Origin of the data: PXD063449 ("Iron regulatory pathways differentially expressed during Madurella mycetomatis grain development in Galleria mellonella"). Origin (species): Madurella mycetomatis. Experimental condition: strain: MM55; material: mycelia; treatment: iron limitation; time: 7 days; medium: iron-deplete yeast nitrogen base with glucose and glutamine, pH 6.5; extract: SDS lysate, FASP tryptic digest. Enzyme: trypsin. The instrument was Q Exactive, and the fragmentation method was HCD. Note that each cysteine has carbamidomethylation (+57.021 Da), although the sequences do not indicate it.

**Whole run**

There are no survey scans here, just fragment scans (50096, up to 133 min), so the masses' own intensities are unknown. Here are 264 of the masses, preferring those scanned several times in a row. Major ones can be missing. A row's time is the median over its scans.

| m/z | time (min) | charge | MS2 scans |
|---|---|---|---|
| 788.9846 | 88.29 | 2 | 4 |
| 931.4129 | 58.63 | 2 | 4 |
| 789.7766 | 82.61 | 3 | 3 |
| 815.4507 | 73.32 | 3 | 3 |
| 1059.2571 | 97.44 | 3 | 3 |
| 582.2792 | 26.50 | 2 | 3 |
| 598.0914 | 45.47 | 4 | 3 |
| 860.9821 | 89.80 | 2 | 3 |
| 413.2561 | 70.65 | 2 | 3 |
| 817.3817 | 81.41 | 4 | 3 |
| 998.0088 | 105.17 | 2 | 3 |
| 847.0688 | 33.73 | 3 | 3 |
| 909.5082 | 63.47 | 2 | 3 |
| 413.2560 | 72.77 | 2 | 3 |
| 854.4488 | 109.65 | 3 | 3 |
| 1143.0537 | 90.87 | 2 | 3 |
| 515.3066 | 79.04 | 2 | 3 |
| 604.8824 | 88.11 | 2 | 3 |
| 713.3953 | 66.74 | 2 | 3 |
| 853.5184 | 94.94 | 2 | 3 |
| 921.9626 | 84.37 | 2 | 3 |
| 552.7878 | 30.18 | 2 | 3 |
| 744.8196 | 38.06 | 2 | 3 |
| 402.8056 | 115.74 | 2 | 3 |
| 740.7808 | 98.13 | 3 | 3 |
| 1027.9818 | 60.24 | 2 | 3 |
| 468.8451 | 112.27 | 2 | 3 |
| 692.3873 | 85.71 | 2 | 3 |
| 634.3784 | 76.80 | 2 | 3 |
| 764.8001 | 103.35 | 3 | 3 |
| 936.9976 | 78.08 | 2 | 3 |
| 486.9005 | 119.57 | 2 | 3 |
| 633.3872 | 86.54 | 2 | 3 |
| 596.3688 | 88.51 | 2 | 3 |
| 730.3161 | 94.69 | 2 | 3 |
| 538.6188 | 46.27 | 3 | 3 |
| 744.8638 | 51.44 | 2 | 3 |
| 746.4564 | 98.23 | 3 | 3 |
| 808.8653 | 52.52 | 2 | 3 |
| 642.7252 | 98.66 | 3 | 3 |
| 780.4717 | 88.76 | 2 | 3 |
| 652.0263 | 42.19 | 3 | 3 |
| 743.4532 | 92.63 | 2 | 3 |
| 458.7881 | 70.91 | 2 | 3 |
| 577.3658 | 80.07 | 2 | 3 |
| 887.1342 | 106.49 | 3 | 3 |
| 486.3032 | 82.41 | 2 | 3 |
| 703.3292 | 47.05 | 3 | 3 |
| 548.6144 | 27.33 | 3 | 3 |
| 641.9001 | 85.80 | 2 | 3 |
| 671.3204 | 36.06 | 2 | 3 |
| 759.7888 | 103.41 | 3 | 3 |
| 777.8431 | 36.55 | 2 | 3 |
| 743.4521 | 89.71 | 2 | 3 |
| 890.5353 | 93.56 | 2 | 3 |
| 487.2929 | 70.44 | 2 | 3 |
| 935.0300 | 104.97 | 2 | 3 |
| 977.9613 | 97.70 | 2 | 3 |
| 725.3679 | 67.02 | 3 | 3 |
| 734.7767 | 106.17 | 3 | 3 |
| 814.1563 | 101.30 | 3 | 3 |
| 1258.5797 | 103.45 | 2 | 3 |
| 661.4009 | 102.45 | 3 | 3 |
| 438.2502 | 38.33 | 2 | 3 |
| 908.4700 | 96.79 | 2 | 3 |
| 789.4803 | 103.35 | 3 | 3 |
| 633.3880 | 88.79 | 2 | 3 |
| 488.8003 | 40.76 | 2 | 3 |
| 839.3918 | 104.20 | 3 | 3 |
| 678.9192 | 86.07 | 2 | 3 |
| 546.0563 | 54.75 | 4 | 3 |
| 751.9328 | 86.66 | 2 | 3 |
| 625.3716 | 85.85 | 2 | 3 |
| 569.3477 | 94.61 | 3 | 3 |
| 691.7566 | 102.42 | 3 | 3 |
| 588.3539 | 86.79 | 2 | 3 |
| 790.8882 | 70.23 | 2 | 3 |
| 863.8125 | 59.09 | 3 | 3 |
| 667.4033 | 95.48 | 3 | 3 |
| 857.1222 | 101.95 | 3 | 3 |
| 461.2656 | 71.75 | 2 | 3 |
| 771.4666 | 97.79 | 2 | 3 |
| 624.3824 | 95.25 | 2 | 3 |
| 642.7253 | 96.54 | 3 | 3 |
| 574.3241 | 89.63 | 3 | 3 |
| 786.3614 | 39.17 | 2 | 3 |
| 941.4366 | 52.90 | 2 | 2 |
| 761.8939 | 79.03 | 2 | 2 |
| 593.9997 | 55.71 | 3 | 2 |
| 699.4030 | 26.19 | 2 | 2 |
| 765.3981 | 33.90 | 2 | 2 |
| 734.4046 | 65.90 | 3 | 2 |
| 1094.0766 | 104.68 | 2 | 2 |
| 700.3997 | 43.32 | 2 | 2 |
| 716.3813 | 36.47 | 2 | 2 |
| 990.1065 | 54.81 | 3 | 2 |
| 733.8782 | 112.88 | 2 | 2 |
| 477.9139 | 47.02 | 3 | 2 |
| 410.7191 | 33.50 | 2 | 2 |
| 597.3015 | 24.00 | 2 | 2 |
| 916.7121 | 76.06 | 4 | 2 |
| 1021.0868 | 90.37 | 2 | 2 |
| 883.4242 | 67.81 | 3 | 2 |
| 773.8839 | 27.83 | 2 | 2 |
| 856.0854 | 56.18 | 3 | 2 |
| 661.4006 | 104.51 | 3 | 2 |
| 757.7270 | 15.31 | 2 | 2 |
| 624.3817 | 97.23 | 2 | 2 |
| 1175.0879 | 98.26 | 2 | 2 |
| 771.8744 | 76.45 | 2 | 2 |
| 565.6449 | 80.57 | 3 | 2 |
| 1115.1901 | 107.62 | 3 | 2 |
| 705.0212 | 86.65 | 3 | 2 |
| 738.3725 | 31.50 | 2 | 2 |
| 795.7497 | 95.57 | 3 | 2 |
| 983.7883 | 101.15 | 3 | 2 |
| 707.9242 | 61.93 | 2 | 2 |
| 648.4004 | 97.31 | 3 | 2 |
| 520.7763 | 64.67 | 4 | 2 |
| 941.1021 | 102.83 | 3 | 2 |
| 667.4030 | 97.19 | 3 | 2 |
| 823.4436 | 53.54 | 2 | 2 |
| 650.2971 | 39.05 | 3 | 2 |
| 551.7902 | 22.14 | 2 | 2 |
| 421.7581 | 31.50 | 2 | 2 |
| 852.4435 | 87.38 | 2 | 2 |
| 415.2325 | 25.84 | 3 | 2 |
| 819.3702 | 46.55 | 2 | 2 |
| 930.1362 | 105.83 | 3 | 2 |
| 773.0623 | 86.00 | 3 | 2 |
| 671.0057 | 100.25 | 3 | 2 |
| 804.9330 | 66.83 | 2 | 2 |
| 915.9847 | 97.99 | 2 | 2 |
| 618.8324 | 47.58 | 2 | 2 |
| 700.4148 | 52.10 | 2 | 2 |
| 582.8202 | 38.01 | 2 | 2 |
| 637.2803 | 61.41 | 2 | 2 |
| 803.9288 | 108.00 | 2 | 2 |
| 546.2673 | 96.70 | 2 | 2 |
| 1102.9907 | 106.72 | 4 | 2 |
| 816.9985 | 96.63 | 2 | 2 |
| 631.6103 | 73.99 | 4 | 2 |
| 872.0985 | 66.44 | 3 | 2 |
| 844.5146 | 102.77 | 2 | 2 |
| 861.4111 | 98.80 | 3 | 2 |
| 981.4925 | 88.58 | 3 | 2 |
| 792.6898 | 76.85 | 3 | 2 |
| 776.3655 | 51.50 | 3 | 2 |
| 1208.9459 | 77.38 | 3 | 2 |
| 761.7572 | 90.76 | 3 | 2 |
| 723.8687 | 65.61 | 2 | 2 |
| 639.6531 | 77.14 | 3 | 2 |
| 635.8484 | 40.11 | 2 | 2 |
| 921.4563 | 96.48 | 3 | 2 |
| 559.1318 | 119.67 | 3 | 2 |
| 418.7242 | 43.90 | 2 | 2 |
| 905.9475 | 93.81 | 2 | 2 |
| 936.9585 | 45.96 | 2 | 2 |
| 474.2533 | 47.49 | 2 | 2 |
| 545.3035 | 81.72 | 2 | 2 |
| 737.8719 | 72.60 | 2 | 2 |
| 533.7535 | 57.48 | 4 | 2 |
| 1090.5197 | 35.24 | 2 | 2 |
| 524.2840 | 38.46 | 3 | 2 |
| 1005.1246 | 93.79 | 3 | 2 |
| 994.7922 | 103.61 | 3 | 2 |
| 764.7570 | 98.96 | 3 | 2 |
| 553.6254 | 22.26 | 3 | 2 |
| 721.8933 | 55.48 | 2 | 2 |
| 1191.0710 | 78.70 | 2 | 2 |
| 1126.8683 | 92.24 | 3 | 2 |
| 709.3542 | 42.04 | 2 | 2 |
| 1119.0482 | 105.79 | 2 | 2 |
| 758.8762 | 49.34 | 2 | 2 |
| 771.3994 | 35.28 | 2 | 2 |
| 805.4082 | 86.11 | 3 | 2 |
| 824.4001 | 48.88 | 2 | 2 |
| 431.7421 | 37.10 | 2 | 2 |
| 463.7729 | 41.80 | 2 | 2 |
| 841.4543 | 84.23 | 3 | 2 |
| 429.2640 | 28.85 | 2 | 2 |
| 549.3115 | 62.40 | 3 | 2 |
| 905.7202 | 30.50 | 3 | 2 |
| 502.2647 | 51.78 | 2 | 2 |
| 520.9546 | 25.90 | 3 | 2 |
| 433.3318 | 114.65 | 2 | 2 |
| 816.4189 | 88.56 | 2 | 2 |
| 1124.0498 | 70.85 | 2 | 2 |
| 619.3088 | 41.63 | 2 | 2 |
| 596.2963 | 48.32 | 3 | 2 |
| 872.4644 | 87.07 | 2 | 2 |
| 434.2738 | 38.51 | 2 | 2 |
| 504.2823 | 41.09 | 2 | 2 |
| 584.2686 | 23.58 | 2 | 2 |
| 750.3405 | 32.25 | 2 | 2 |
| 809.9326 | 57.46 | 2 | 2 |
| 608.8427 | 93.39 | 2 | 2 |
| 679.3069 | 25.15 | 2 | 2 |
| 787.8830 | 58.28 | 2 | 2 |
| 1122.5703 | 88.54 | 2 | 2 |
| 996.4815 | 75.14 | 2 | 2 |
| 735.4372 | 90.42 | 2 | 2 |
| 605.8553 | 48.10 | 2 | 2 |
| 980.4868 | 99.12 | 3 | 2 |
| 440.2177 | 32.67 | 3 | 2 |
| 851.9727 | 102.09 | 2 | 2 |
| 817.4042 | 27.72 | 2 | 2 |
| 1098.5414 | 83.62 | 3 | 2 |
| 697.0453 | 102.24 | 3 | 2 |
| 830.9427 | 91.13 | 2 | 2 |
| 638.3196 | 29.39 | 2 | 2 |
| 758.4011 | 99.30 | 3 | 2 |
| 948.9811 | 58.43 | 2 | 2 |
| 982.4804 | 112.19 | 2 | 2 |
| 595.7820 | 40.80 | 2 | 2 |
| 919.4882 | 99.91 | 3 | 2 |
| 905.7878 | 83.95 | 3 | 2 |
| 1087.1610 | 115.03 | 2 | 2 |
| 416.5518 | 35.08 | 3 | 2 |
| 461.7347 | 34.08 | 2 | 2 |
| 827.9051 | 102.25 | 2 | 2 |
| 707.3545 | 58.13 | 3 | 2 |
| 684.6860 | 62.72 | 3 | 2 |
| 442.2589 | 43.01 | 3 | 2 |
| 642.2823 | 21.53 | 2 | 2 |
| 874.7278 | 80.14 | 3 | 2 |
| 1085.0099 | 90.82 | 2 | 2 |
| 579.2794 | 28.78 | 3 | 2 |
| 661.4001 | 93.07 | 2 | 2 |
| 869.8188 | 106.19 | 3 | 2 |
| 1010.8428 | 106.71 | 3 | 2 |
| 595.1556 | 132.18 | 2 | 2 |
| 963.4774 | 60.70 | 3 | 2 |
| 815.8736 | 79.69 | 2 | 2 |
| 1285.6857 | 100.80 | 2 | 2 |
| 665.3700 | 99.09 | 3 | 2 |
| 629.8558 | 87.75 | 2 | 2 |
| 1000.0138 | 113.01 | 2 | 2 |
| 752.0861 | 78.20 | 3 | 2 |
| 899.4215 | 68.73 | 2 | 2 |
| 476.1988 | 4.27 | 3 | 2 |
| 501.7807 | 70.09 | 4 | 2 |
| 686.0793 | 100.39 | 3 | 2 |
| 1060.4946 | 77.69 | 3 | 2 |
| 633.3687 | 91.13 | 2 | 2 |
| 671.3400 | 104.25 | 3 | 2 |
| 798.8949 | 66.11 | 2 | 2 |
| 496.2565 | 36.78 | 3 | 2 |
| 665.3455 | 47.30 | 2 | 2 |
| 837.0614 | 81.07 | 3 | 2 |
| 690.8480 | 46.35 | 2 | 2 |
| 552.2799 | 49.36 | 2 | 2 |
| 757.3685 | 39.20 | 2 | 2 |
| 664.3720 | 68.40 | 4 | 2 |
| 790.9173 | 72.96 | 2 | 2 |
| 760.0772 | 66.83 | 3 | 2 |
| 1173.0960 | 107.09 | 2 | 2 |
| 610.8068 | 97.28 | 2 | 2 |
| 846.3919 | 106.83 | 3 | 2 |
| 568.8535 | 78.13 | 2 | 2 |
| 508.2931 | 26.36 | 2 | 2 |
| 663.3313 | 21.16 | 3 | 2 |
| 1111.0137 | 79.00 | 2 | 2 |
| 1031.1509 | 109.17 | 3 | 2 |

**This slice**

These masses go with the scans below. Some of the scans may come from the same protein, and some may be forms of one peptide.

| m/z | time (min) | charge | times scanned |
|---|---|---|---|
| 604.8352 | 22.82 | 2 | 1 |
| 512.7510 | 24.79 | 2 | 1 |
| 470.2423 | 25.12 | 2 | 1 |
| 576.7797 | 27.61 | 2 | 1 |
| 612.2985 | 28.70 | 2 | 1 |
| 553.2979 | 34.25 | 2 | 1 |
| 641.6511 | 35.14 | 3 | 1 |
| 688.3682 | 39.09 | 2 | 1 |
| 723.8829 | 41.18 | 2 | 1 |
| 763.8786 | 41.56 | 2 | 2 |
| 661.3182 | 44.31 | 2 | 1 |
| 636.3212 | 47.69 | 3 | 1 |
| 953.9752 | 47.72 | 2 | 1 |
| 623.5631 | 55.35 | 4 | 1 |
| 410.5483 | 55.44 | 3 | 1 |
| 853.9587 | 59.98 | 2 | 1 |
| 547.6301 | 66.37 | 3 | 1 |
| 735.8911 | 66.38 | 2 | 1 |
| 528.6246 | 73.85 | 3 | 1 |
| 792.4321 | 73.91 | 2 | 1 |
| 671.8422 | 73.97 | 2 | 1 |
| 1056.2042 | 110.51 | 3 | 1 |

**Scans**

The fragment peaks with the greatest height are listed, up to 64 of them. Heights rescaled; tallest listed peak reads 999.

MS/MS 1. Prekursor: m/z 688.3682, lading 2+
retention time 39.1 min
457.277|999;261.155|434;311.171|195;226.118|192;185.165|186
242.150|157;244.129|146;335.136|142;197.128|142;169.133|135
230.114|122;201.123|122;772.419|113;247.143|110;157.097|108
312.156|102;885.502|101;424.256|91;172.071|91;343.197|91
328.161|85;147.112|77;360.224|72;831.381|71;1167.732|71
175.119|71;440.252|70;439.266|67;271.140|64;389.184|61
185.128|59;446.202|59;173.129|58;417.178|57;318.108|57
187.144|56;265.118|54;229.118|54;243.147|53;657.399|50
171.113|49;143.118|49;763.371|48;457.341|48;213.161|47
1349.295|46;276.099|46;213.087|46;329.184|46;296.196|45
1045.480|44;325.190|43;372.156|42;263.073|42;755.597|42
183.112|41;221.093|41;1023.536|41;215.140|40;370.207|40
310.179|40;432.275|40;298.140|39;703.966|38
Match: GVNGYLDTVPVNK, probable
From: ATP synthase subunit alpha (MMYC01_208904, A0A175VRU2)
Explained peaks: 147.112 y1, 261.155 y2, 360.224 y3, 457.277 y4, 657.399 y6, 772.419 y7, 885.502 y8, 157.097 b2, 271.140 b3, 328.161 b4, 244.129 y2-NH3, 343.197 y3-NH3, 439.266 y4-H2O, 440.252 y4-NH3, 243.147 a3, 169.133 VP-CO internal, 172.071 NG internal, 173.129 TV-CO internal, 183.112 TV-H2O internal, 197.128 VP internal, 201.123 TV internal, 221.093 GY internal, 229.118 LD internal, 296.196 VPV internal, 311.171 PVN internal, 335.136 NGY internal

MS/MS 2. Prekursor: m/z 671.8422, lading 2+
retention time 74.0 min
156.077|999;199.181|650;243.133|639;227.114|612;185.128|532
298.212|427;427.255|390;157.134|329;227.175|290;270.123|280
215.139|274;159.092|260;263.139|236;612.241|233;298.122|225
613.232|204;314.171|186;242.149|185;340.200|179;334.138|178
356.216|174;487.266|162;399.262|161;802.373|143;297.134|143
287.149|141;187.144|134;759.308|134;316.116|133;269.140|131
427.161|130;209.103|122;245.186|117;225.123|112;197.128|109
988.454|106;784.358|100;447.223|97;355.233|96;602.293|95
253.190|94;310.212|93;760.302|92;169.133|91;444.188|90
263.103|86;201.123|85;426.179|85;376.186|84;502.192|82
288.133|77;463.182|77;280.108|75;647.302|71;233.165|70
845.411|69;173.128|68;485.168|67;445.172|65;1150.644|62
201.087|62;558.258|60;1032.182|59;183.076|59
Match: ILQWEADFLAH, secure
From: ATP synthase subunit alpha (MMYC01_208904, A0A175VRU2)
Explained peaks: 156.077 y1, 227.114 y2, 340.200 y3, 487.266 y4, 602.293 y5, 802.373 y7, 988.454 y8, 227.175 b2, 355.233 b3, 209.103 y2-H2O, 784.358 y7-H2O, 199.181 a2, 316.116 EAD internal, 334.138 ADF internal, 376.186 DFL internal, 426.179 QWE-H2O internal, 444.188 QWE internal, 447.223 ADFL internal, 463.182 EADF internal, 502.192 WEAD internal, 159.092 W immonium

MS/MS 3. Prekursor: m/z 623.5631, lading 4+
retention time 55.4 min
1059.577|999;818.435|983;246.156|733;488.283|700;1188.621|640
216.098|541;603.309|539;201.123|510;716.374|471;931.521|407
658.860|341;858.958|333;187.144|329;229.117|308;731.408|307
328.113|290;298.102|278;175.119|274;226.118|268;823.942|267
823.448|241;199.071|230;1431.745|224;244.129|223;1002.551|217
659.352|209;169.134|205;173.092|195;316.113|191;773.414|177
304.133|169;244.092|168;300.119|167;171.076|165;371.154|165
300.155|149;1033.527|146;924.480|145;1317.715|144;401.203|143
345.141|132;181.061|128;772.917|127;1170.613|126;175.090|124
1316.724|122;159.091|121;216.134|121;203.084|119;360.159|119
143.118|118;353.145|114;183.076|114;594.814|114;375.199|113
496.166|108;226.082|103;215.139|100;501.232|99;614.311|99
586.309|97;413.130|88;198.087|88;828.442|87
Match: TNEADLMATIDKEGAISKDLEAR, secure
From: ATP synthase subunit alpha (MMYC01_208904, A0A175VRU2)
Explained peaks: 175.119 y1, 246.156 y2, 375.199 y3, 488.283 y4, 603.309 y5, 731.408 y6, 818.435 y7, 931.521 y8, 1002.551 y9, 1059.577 y10, 1188.621 y11, 594.814 y11++, 1316.724 y12, 658.860 y12++, 1431.745 y13, 716.374 y13++, 772.917 y14++, 823.448 y15++, 858.958 y16++, 924.480 y17++, 216.098 b2, 345.141 b3, 1170.613 y11-H2O, 198.087 b2-H2O, 199.071 b2-NH3, 328.113 b3-NH3, 173.092 AT internal, 175.090 MA-CO internal, 187.144 TI-CO internal, 201.123 IS internal, 203.084 MA internal, 215.139 TI internal, 216.134 SK internal, 226.082 NE-H2O internal, 229.117 DL internal, 244.092 NE internal, 244.129 DK internal, 298.102 EAD-H2O internal, 300.155 ADL internal, 304.133 MAT internal, 316.113 EAD internal, 360.159 DLM internal, 401.203 ATID internal, 773.414 y14++ M+1, 823.942 y15++ M+1

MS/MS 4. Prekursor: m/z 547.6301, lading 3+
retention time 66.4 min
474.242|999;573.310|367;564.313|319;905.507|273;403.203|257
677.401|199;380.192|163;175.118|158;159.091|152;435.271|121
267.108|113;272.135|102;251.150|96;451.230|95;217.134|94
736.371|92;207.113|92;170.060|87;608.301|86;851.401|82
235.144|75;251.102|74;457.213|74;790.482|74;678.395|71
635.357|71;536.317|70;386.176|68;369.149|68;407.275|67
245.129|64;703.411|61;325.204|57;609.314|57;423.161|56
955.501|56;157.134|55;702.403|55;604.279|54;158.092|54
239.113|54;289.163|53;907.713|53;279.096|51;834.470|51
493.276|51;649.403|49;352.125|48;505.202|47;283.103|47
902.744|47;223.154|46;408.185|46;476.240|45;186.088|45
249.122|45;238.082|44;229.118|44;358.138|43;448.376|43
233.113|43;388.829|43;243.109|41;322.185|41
Match: LALHELLDYVANNR, secure
From: Serine/threonine-protein phosphatase 2A 56 kDa regulatory subunit (MMYC01_207855, A0A175VS68)
Explained peaks: 175.118 y1, 289.163 y2, 403.203 y3, 474.242 y4, 573.310 y5, 736.371 y6, 851.401 y7, 435.271 b4, 564.313 b5, 677.401 b6, 790.482 b7, 905.507 b8, 158.092 y1-NH3, 272.135 y2-NH3, 386.176 y3-NH3, 457.213 y4-NH3, 157.134 a2, 407.275 a4, 536.317 a5, 649.403 a6, 186.088 AN internal, 223.154 LH-CO internal, 229.118 LD internal, 239.113 HE-CO internal, 251.102 DY-CO internal, 251.150 LH internal, 267.108 HE internal, 279.096 DY internal, 322.185 ALH internal, 380.192 LHE internal, 451.230 ALHE internal, 493.276 LHEL internal

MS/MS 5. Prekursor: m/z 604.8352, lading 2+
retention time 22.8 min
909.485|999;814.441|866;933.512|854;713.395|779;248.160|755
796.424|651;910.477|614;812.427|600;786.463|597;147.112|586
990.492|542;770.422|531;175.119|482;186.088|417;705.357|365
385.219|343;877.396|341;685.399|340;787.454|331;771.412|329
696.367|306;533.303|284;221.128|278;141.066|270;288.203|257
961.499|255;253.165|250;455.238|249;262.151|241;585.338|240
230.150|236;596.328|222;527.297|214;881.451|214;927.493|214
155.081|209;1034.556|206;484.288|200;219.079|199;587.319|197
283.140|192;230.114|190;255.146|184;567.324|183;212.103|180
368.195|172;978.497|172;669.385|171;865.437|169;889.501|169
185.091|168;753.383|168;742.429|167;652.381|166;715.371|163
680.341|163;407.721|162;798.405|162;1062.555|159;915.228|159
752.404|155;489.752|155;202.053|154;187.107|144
Match: LRDVTQTFTK, secure
From: ATP synthase subunit alpha (MMYC01_208904, A0A175VRU2)
Explained peaks: 147.112 y1, 248.160 y2, 385.219 b3, 484.288 b4, 585.338 b5, 713.395 b6, 814.441 b7, 407.721 b7++, 1062.555 b9, 230.150 y2-H2O, 253.165 b2-NH3, 368.195 b3-NH3, 567.324 b5-H2O, 696.367 b6-NH3, 796.424 b7-H2O, 685.399 a6, 1034.556 a9

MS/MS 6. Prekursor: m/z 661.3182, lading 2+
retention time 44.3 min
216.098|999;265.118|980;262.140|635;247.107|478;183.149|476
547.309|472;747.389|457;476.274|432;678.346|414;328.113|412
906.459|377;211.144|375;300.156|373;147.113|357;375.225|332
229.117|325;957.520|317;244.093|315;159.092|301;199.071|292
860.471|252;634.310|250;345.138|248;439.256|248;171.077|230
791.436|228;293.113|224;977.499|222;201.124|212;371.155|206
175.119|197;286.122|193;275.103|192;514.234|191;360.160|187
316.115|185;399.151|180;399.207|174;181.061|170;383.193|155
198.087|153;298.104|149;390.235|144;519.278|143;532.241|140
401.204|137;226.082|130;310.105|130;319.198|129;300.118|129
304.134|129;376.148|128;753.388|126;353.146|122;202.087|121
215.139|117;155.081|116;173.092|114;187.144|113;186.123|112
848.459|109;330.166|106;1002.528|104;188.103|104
Relative to scan 3, this peptide measures about 1169.60 Da lighter. The peaks in common include that scan's b2 and b3. Shifted by that mass: that scan's y13 to 262.140 (y2 here).
Match: TNEADLMATIDK, secure
From: ATP synthase subunit alpha (MMYC01_208904, A0A175VRU2)
Explained peaks: 147.113 y1, 262.140 y2, 375.225 y3, 476.274 y4, 547.309 y5, 678.346 y6, 791.436 y7, 906.459 y8, 977.499 y9, 216.098 b2, 345.138 b3, 198.087 b2-H2O, 199.071 b2-NH3, 328.113 b3-NH3, 399.151 b4-NH3, 188.103 a2, 286.122 MAT-H2O internal, 298.104 EAD-H2O internal, 300.156 ADL internal, 304.134 MAT internal, 316.115 EAD internal, 330.166 TID internal, 360.160 DLM internal, 401.204 ATID internal

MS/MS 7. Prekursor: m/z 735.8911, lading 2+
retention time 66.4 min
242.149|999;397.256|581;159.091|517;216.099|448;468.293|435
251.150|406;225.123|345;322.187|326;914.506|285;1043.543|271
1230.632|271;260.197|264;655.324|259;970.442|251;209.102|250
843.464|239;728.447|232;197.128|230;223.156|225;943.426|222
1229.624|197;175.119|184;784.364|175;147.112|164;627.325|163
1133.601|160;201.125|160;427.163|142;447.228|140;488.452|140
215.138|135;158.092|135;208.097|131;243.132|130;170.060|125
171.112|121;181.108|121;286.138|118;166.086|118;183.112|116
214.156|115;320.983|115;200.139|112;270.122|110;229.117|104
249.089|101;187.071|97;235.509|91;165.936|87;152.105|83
Match: LQWEADFLAHLK, secure
From: ATP synthase subunit alpha (MMYC01_208904, A0A175VRU2)
Explained peaks: 147.112 y1, 260.197 y2, 397.256 y3, 468.293 y4, 728.447 y6, 843.464 y7, 914.506 y8, 1043.543 y9, 1229.624 y10, 242.149 b2, 225.123 b2-NH3, 214.156 a2, 181.108 AH-CO internal, 187.071 AD internal, 209.102 AH internal, 223.156 HL-CO internal, 251.150 HL internal, 322.187 LAH internal, 159.091 W immonium, 1230.632 y10 M+1

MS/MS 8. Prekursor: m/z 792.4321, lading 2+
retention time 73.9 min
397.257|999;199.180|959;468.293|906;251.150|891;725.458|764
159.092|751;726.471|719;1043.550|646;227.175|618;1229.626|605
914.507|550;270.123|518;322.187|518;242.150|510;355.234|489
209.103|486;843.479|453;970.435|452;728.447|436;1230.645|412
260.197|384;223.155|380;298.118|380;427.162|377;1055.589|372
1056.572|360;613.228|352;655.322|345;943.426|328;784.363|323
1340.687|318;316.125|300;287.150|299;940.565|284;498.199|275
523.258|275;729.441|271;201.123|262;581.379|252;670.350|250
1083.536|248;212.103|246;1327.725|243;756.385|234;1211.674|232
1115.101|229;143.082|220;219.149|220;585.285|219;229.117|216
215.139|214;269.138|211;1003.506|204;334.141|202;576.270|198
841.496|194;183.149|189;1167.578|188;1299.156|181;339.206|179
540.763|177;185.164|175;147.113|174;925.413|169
Relative to scan 7, this peptide measures about 113.08 Da heavier. The peaks in common include that scan's y2, y3, y4, y6, y7, y8, y9 and y10. Moved by the same mass: scan 7's b2 to 355.234 (b3 here).
Match: ILQWEADFLAHLK, secure
From: ATP synthase subunit alpha (MMYC01_208904, A0A175VRU2)
Explained peaks: 147.113 y1, 260.197 y2, 397.257 y3, 468.293 y4, 581.379 y5, 728.447 y6, 843.479 y7, 914.507 y8, 1043.550 y9, 1229.626 y10, 227.175 b2, 355.234 b3, 670.350 b5, 199.180 a2, 322.187 LAH internal, 334.141 ADF internal, 159.092 W immonium

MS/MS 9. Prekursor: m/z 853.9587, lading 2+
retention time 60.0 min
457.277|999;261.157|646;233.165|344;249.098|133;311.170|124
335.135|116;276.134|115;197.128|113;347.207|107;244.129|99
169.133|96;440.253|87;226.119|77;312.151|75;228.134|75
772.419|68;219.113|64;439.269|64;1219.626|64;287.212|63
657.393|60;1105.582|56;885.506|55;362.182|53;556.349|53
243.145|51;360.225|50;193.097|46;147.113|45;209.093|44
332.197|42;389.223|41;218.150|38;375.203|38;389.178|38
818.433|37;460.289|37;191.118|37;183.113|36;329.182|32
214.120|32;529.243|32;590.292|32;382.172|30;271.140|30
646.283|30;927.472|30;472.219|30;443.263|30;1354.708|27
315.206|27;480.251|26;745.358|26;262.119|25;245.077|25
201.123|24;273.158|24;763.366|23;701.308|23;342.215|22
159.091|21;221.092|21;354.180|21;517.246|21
Relative to scan 1, this peptide measures about 331.18 Da heavier. Shared peaks include scan 1's y1, y3, y4, y6, y7 and y8.
Match: IFAGVNGYLDTVPVNK, secure
From: ATP synthase subunit alpha (MMYC01_208904, A0A175VRU2)
Explained peaks: 147.113 y1, 360.225 y3, 457.277 y4, 556.349 y5, 657.393 y6, 772.419 y7, 885.506 y8, 443.263 y8++, 1105.582 y10, 1219.626 y11, 261.157 b2, 332.197 b3, 389.223 b4, 244.129 y2-NH3, 342.215 y3-H2O, 439.269 y4-H2O, 440.253 y4-NH3, 243.145 b2-H2O, 233.165 a2, 169.133 VP-CO internal, 183.113 TV-H2O internal, 191.118 FA-CO internal, 193.097 GY-CO internal, 197.128 VP internal, 201.123 TV internal, 214.120 VN internal, 219.113 FA internal, 221.092 GY internal, 228.134 AGV internal, 271.140 GVN internal, 276.134 FAG internal, 311.170 PVN internal, 335.135 NGY internal, 375.203 FAGV internal

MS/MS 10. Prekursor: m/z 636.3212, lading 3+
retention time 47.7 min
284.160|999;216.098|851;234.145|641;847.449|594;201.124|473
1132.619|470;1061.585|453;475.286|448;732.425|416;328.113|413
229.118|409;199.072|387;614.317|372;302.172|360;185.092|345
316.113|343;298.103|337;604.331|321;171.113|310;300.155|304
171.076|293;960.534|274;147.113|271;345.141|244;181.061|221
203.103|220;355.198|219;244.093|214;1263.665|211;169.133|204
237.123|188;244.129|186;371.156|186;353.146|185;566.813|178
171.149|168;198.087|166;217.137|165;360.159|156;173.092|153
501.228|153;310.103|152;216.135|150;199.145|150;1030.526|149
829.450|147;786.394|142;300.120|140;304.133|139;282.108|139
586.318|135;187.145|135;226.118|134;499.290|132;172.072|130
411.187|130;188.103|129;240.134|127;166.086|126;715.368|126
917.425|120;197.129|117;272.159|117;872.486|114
Compared with scan 3, the neutral mass is about 584.28 Da lighter. The peaks in common include scan 3's b2 and b3. Moved by the same mass, divided by the ion's charge: scan 3's y10 to 475.286 (y5 here), y11 to 604.331 (y6 here), y12 to 732.425 (y7 here), y13 to 847.449 (y8 here), y16++ to 566.813 (y11++ here).
Match: TNEADLMATIDKEGAISK, secure
From: ATP synthase subunit alpha (MMYC01_208904, A0A175VRU2)
Explained peaks: 147.113 y1, 234.145 y2, 475.286 y5, 604.331 y6, 732.425 y7, 847.449 y8, 960.534 y9, 1061.585 y10, 1132.619 y11, 566.813 y11++, 1263.665 y12, 216.098 b2, 345.141 b3, 216.135 y2-H2O, 201.124 y4-NH3++, 586.318 y6-H2O, 198.087 b2-H2O, 199.072 b2-NH3, 328.113 b3-NH3, 188.103 a2, 173.092 AT internal, 229.118 DL internal, 244.093 NE internal, 244.129 DK internal, 272.159 AIS internal, 298.103 EAD-H2O internal, 300.155 ADL internal, 304.133 MAT internal, 316.113 EAD internal, 360.159 DLM internal

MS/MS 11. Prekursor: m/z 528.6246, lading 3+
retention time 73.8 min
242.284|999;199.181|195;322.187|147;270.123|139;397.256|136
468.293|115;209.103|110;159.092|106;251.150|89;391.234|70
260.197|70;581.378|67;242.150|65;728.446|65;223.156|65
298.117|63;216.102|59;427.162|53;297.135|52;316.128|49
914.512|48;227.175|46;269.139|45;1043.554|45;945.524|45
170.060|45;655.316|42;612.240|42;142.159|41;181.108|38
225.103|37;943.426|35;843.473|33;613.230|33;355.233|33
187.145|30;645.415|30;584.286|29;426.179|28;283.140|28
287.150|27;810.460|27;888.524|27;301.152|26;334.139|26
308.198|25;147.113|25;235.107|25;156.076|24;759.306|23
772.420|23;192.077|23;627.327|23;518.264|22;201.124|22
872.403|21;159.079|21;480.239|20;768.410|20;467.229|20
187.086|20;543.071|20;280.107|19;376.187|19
Same neutral mass as scan 8, in a different charge state and at about the same time. The peaks in common include that scan's y2, y3, y4, y5, y6, y7, y8 and y9.
Match: ILQWEADFLAHLK, secure
From: ATP synthase subunit alpha (MMYC01_208904, A0A175VRU2)
Explained peaks: 147.113 y1, 260.197 y2, 397.256 y3, 468.293 y4, 581.378 y5, 728.446 y6, 843.473 y7, 914.512 y8, 1043.554 y9, 227.175 b2, 355.233 b3, 199.181 a2, 322.187 LAH internal, 334.139 ADF internal, 376.187 DFL internal, 159.092 W immonium

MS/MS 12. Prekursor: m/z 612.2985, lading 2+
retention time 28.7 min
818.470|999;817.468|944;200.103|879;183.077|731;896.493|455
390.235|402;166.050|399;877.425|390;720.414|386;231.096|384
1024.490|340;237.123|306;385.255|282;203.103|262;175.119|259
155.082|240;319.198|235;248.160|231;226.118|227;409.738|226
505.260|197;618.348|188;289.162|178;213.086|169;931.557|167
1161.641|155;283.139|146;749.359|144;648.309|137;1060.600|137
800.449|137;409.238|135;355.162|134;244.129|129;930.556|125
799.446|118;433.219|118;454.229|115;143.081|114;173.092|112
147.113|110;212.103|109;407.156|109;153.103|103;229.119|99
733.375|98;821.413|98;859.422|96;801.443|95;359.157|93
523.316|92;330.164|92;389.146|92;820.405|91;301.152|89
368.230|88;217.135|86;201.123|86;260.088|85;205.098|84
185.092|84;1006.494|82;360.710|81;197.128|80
Match: AQFGSDLDAATK, secure
From: ATP synthase subunit alpha (MMYC01_208904, A0A175VRU2)
Explained peaks: 147.113 y1, 248.160 y2, 319.198 y3, 390.235 y4, 505.260 y5, 618.348 y6, 733.375 y7, 820.405 y8, 877.425 y9, 1024.490 y10, 200.103 b2, 859.422 y9-H2O, 183.077 b2-NH3, 226.118 AAT-H2O internal, 244.129 AAT internal, 260.088 GSD internal, 359.157 DAAT internal, 407.156 FGSD internal

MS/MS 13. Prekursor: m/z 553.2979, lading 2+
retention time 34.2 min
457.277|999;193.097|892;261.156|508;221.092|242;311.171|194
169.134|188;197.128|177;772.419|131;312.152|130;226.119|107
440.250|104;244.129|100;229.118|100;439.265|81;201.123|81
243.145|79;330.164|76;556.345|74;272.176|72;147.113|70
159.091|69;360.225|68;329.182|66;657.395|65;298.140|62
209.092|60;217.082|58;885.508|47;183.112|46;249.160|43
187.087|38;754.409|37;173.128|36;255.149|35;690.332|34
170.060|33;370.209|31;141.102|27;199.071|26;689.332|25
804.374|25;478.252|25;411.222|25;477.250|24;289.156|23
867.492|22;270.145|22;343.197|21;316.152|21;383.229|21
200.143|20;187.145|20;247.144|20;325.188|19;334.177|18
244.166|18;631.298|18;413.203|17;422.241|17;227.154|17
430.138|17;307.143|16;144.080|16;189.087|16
Compared with scan 1, this peptide measures about 270.14 Da lighter. The peaks in common include that scan's y1, y2, y3, y4, y6, y7 and y8.
Match: GYLDTVPVNK, secure
From: ATP synthase subunit alpha (MMYC01_208904, A0A175VRU2)
Explained peaks: 147.113 y1, 261.156 y2, 360.225 y3, 457.277 y4, 556.345 y5, 657.395 y6, 772.419 y7, 885.508 y8, 221.092 b2, 334.177 b3, 243.145 y2-H2O, 244.129 y2-NH3, 343.197 y3-NH3, 439.265 y4-H2O, 440.250 y4-NH3, 754.409 y7-H2O, 867.492 y8-H2O, 193.097 a2, 169.134 VP-CO internal, 173.128 TV-CO internal, 183.112 TV-H2O internal, 189.087 DT-CO internal, 197.128 VP internal, 199.071 DT-H2O internal, 201.123 TV internal, 217.082 DT internal, 229.118 LD internal, 298.140 DTV-H2O internal, 311.171 PVN internal, 316.152 DTV internal, 330.164 LDT internal, 413.203 DTVP internal

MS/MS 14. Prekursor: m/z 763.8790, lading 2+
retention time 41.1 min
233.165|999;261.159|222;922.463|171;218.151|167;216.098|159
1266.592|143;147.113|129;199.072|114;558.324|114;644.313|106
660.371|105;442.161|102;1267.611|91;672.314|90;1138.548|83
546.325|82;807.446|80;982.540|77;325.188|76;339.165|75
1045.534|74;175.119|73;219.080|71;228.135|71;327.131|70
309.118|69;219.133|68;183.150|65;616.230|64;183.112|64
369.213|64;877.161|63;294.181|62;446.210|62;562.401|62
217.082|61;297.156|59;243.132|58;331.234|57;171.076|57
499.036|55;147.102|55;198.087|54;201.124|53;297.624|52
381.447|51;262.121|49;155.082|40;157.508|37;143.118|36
Match: FIESQDFNTNIAK, secure
From: Serine/threonine-protein phosphatase 2A 56 kDa regulatory subunit (MMYC01_207855, A0A175VS68)
Explained peaks: 147.113 y1, 218.151 y2, 331.234 y3, 546.325 y5, 660.371 y6, 807.446 y7, 922.463 y8, 1266.592 y11, 261.159 b2, 201.124 y2-NH3, 233.165 a2, 198.087 SQ-H2O internal, 199.072 ES-H2O internal, 216.098 SQ internal, 217.082 ES internal, 228.135 NI internal, 243.132 IE internal, 262.121 FN internal

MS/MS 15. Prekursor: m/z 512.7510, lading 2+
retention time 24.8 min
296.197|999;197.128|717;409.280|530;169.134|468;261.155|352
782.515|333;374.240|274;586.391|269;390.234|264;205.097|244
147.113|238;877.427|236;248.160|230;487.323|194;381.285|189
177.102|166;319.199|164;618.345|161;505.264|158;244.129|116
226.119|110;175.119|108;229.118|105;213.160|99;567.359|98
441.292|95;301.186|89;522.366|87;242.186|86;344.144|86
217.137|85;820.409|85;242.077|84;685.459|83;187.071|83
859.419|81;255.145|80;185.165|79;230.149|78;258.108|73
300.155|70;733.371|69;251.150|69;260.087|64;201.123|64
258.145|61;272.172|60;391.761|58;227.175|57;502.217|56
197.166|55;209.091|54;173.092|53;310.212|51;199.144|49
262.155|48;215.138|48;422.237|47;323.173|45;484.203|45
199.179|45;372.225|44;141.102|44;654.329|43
Relative to scan 12, the neutral mass is about 199.10 Da lighter. Shared peaks include that scan's y2, y3, y4, y5, y6, y7, y8 and y9.
Match: FGSDLDAATK, secure
From: ATP synthase subunit alpha (MMYC01_208904, A0A175VRU2)
Explained peaks: 147.113 y1, 248.160 y2, 319.199 y3, 390.234 y4, 505.264 y5, 618.345 y6, 733.371 y7, 820.409 y8, 877.427 y9, 205.097 b2, 230.149 y2-H2O, 301.186 y3-H2O, 372.225 y4-H2O, 244.129 y5-H2O++, 859.419 y9-H2O, 177.102 a2, 242.077 GSD-H2O internal, 258.108 DAA internal, 260.087 GSD internal, 300.155 LDA internal, 344.144 DLD internal

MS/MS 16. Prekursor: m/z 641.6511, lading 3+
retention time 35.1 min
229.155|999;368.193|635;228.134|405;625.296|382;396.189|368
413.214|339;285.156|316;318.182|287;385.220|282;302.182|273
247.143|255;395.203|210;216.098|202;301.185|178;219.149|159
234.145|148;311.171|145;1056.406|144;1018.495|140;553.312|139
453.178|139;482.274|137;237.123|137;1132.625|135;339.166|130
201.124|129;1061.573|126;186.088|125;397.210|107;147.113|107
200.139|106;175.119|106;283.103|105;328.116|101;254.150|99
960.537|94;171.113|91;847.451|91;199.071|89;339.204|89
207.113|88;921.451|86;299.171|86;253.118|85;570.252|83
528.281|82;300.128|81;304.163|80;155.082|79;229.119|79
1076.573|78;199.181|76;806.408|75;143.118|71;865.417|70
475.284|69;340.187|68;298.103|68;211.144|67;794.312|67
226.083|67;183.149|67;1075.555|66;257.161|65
Against scan 10, this peptide measures about 15.99 Da heavier. The peaks in common include scan 10's b2, y1, y2, y5, y8, y9, y10 and y11.
Match: TNEADLM[+15.9949]ATIDKEGAISK, probable
From: ATP synthase subunit alpha (MMYC01_208904, A0A175VRU2)
Explained peaks: 147.113 y1, 234.145 y2, 475.284 y5, 847.451 y8, 960.537 y9, 1061.573 y10, 1132.625 y11, 216.098 b2, 201.124 y4-NH3++, 199.071 b2-NH3, 328.116 b3-NH3

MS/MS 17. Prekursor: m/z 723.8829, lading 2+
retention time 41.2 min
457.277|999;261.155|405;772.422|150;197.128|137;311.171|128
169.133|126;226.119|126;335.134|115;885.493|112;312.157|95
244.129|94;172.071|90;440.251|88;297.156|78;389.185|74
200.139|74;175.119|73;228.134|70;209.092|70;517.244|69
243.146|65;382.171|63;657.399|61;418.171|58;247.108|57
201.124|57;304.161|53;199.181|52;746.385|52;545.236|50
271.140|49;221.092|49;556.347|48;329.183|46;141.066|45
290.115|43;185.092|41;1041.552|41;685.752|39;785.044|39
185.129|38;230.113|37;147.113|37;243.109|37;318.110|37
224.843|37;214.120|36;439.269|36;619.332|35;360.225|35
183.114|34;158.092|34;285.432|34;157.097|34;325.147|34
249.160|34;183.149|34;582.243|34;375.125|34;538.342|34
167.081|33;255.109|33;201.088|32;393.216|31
Compared with scan 1, this peptide measures about 71.03 Da heavier. The peaks in common include scan 1's y1, y2, y3, y4, y6, y7 and y8.
Match: AGVNGYLDTVPVNK, secure
From: ATP synthase subunit alpha (MMYC01_208904, A0A175VRU2)
Explained peaks: 147.113 y1, 261.155 y2, 360.225 y3, 457.277 y4, 556.347 y5, 657.399 y6, 772.422 y7, 885.493 y8, 228.134 b3, 243.146 y2-H2O, 244.129 y2-NH3, 439.269 y4-H2O, 440.251 y4-NH3, 325.147 b4-NH3, 382.171 b5-NH3, 545.236 b6-NH3, 200.139 a3, 157.097 GV internal, 169.133 VP-CO internal, 172.071 NG internal, 183.114 TV-H2O internal, 197.128 VP internal, 201.124 TV internal, 214.120 VN internal, 221.092 GY internal, 271.140 GVN internal, 311.171 PVN internal, 335.134 NGY internal

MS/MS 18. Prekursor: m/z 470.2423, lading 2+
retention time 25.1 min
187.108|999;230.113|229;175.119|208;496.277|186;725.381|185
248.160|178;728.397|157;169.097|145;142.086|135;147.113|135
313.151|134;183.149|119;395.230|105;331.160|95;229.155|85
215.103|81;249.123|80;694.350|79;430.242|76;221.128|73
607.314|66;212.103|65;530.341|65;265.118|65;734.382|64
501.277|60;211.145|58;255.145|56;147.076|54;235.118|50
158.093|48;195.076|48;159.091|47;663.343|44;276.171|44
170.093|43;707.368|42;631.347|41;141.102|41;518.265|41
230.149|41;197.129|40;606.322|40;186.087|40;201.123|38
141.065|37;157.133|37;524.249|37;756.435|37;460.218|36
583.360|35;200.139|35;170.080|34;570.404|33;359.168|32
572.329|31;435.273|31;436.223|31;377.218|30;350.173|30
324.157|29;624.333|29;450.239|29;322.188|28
Compared with scan 5, the neutral mass is about 269.19 Da lighter. Shared peaks include that scan's y1 and y2. Shifted by that mass: scan 5's b4 to 215.103 (b2 here).
Match: DVTQTFTK, secure
From: ATP synthase subunit alpha (MMYC01_208904, A0A175VRU2)
Explained peaks: 147.113 y1, 248.160 y2, 395.230 y3, 496.277 y4, 624.333 y5, 725.381 y6, 215.103 b2, 230.149 y2-H2O, 377.218 y3-H2O, 606.322 y5-H2O, 607.314 y5-NH3, 707.368 y6-H2O, 187.108 a2, 313.151 TQT-H2O internal, 331.160 TQT internal, 350.173 TFT internal

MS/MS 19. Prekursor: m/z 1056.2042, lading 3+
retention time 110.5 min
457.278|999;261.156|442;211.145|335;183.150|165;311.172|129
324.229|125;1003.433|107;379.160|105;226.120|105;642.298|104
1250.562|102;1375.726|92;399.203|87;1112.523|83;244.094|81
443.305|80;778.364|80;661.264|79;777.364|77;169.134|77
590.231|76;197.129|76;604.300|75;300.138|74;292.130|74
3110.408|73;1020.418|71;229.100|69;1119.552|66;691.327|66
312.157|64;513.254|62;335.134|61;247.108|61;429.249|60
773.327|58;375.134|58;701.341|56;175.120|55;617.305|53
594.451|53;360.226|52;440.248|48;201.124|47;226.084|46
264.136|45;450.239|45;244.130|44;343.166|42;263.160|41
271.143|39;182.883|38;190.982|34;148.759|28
Against scan 17, the neutral mass is about 1719.84 Da heavier. Shared peaks include scan 17's y2, y3 and y4.
Match: QYSPMAVNEMVPLIFAGVNGYLDTVPVNK, probable
From: ATP synthase subunit alpha (MMYC01_208904, A0A175VRU2)
Explained peaks: 261.156 y2, 360.226 y3, 457.278 y4, 1375.726 y13, 292.130 b2, 379.160 b3, 777.364 b7, 1250.562 b11, 244.130 y2-NH3, 440.248 y4-NH3, 590.231 b5-NH3, 661.264 b6-NH3, 264.136 a2, 169.134 VP-CO internal, 183.150 PL-CO internal, 197.129 VP internal, 201.124 TV internal, 211.145 PL internal, 226.084 NE-H2O internal, 229.100 PM internal, 244.094 NE internal, 271.143 GVN internal, 300.138 PMA internal, 311.172 PVN internal, 324.229 PLI internal, 335.134 NGY internal, 375.134 NEM internal, 513.254 PMAVN internal, 642.298 PMAVNE internal

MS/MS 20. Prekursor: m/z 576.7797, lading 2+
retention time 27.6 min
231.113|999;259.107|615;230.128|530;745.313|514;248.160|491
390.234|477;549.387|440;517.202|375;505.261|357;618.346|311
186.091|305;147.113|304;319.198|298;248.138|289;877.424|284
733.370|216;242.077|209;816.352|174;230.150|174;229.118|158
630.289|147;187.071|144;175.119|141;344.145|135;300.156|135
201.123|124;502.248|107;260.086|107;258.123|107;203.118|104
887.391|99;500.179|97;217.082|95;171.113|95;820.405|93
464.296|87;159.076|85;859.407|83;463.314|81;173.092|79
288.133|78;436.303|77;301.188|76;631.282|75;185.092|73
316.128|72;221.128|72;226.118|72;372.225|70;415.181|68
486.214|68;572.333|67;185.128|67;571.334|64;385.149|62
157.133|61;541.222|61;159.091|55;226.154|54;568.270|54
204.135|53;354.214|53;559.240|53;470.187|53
Against scan 12, the neutral mass is about 71.04 Da lighter. Shared peaks include that scan's y2, y3, y4, y5, y6, y7, y8 and y9.
Match: QFGSDLDAATK, secure
From: ATP synthase subunit alpha (MMYC01_208904, A0A175VRU2)
Explained peaks: 147.113 y1, 248.160 y2, 319.198 y3, 390.234 y4, 505.261 y5, 618.346 y6, 733.370 y7, 820.405 y8, 877.424 y9, 230.150 y2-H2O, 301.188 y3-H2O, 372.225 y4-H2O, 859.407 y9-H2O, 258.123 b2-H2O, 259.107 b2-NH3, 316.128 b3-NH3, 517.202 b5-H2O, 630.289 b6-H2O, 745.313 b7-H2O, 816.352 b8-H2O, 887.391 b9-H2O, 248.138 a2, 568.270 precursor-NH3++, 159.076 DA-CO internal, 173.092 AT internal, 187.071 DA internal, 201.123 DL-CO internal, 229.118 DL internal, 242.077 GSD-H2O internal, 260.086 GSD internal, 300.156 LDA internal, 344.145 DLD internal, 415.181 DLDA internal

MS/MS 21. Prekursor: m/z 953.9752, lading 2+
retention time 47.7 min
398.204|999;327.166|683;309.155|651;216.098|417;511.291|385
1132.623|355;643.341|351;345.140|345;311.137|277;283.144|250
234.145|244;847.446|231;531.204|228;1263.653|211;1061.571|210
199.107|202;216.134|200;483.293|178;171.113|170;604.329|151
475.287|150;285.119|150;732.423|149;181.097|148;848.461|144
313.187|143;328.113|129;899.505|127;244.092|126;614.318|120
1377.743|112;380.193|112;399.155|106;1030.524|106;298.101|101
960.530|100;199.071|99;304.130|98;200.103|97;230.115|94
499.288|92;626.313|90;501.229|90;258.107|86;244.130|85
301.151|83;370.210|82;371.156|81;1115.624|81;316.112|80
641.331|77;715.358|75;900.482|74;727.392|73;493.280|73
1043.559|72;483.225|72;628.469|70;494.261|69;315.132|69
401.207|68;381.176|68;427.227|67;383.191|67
Same neutral mass as scan 10, in a different charge state and at about the same time. Shared peaks include that scan's y2, y5, y6, y7, y8, y9, y11 and y12.
Match: TNEADLMATIDKEGAISK, secure
From: ATP synthase subunit alpha (MMYC01_208904, A0A175VRU2)
Explained peaks: 234.145 y2, 475.287 y5, 604.329 y6, 732.423 y7, 847.446 y8, 960.530 y9, 1132.623 y11, 1263.653 y12, 216.098 b2, 345.140 b3, 531.204 b5, 216.134 y2-H2O, 199.071 b2-NH3, 328.113 b3-NH3, 399.155 b4-NH3, 258.107 EGA internal, 298.101 EAD-H2O internal, 304.130 MAT internal, 315.132 NEA internal, 316.112 EAD internal

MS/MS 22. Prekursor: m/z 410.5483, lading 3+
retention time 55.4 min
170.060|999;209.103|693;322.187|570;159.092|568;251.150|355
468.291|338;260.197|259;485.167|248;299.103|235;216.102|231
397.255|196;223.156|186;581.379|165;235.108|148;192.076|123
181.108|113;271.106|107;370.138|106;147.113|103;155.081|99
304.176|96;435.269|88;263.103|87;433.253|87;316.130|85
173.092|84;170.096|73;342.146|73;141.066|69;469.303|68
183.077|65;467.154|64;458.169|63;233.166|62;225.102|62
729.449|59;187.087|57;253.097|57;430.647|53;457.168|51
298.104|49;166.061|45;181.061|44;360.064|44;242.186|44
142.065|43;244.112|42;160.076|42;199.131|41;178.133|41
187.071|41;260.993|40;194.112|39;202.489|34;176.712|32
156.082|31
Compared with scan 7, the neutral mass is about 241.14 Da lighter. Recurring here: scan 7's y1, y2, y3 and y4.
Match: WEADFLAHLK, secure
From: ATP synthase subunit alpha (MMYC01_208904, A0A175VRU2)
Explained peaks: 147.113 y1, 260.197 y2, 397.255 y3, 199.131 y3++, 468.291 y4, 581.379 y5, 316.130 b2, 242.186 y2-H2O, 322.187 LAH internal, 435.269 LAHL internal, 159.092 W immonium

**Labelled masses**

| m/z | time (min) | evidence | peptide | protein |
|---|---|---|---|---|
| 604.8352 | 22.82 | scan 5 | LRDVTQTFTK | ATP synthase subunit alpha (A0A175VRU2) |
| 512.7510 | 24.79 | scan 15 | FGSDLDAATK | ATP synthase subunit alpha (A0A175VRU2) |
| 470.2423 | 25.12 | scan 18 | DVTQTFTK | ATP synthase subunit alpha (A0A175VRU2) |
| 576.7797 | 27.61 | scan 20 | QFGSDLDAATK | ATP synthase subunit alpha (A0A175VRU2) |
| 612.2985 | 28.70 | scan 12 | AQFGSDLDAATK | ATP synthase subunit alpha (A0A175VRU2) |
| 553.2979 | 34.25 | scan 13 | GYLDTVPVNK | ATP synthase subunit alpha (A0A175VRU2) |
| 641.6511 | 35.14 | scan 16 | TNEADLM[+15.9949]ATIDKEGAISK | ATP synthase subunit alpha (A0A175VRU2) |
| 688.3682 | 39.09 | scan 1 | GVNGYLDTVPVNK | ATP synthase subunit alpha (A0A175VRU2) |
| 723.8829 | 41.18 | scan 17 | AGVNGYLDTVPVNK | ATP synthase subunit alpha (A0A175VRU2) |
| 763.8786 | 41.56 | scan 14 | FIESQDFNTNIAK | Serine/threonine-protein phosphatase 2A 56 kDa regulatory subunit (A0A175VS68) |
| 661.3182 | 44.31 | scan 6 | TNEADLMATIDK | ATP synthase subunit alpha (A0A175VRU2) |
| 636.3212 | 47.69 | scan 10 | TNEADLMATIDKEGAISK | ATP synthase subunit alpha (A0A175VRU2) |
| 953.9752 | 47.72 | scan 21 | TNEADLMATIDKEGAISK | ATP synthase subunit alpha (A0A175VRU2) |
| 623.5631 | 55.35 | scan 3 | TNEADLMATIDKEGAISKDLEAR | ATP synthase subunit alpha (A0A175VRU2) |
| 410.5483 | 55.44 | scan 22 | WEADFLAHLK | ATP synthase subunit alpha (A0A175VRU2) |
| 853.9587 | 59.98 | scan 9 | IFAGVNGYLDTVPVNK | ATP synthase subunit alpha (A0A175VRU2) |
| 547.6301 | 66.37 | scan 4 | LALHELLDYVANNR | Serine/threonine-protein phosphatase 2A 56 kDa regulatory subunit (A0A175VS68) |
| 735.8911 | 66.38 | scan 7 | LQWEADFLAHLK | ATP synthase subunit alpha (A0A175VRU2) |
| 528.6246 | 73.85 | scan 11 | ILQWEADFLAHLK | ATP synthase subunit alpha (A0A175VRU2) |
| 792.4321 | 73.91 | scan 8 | ILQWEADFLAHLK | ATP synthase subunit alpha (A0A175VRU2) |
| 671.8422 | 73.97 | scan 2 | ILQWEADFLAH | ATP synthase subunit alpha (A0A175VRU2) |
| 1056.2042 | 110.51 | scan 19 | QYSPMAVNEMVPLIFAGVNGYLDTVPVNK | ATP synthase subunit alpha (A0A175VRU2) |

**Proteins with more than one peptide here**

- Scans 1, 2, 3, 5, 6, 7, 8, 9, 10, 11, 12, 13, 15, 16, 17, 18, 19, 20, 21 and 22: 17 peptides of ATP synthase subunit alpha (MMYC01_208904, A0A175VRU2). These scans cover residues 446-457 and 474-548 of its 552 residues.
- Scans 4 and 14: 2 peptides of Serine/threonine-protein phosphatase 2A 56 kDa regulatory subunit (MMYC01_207855, A0A175VS68). These scans cover residues 217-230 and 290-302 of its 539 residues.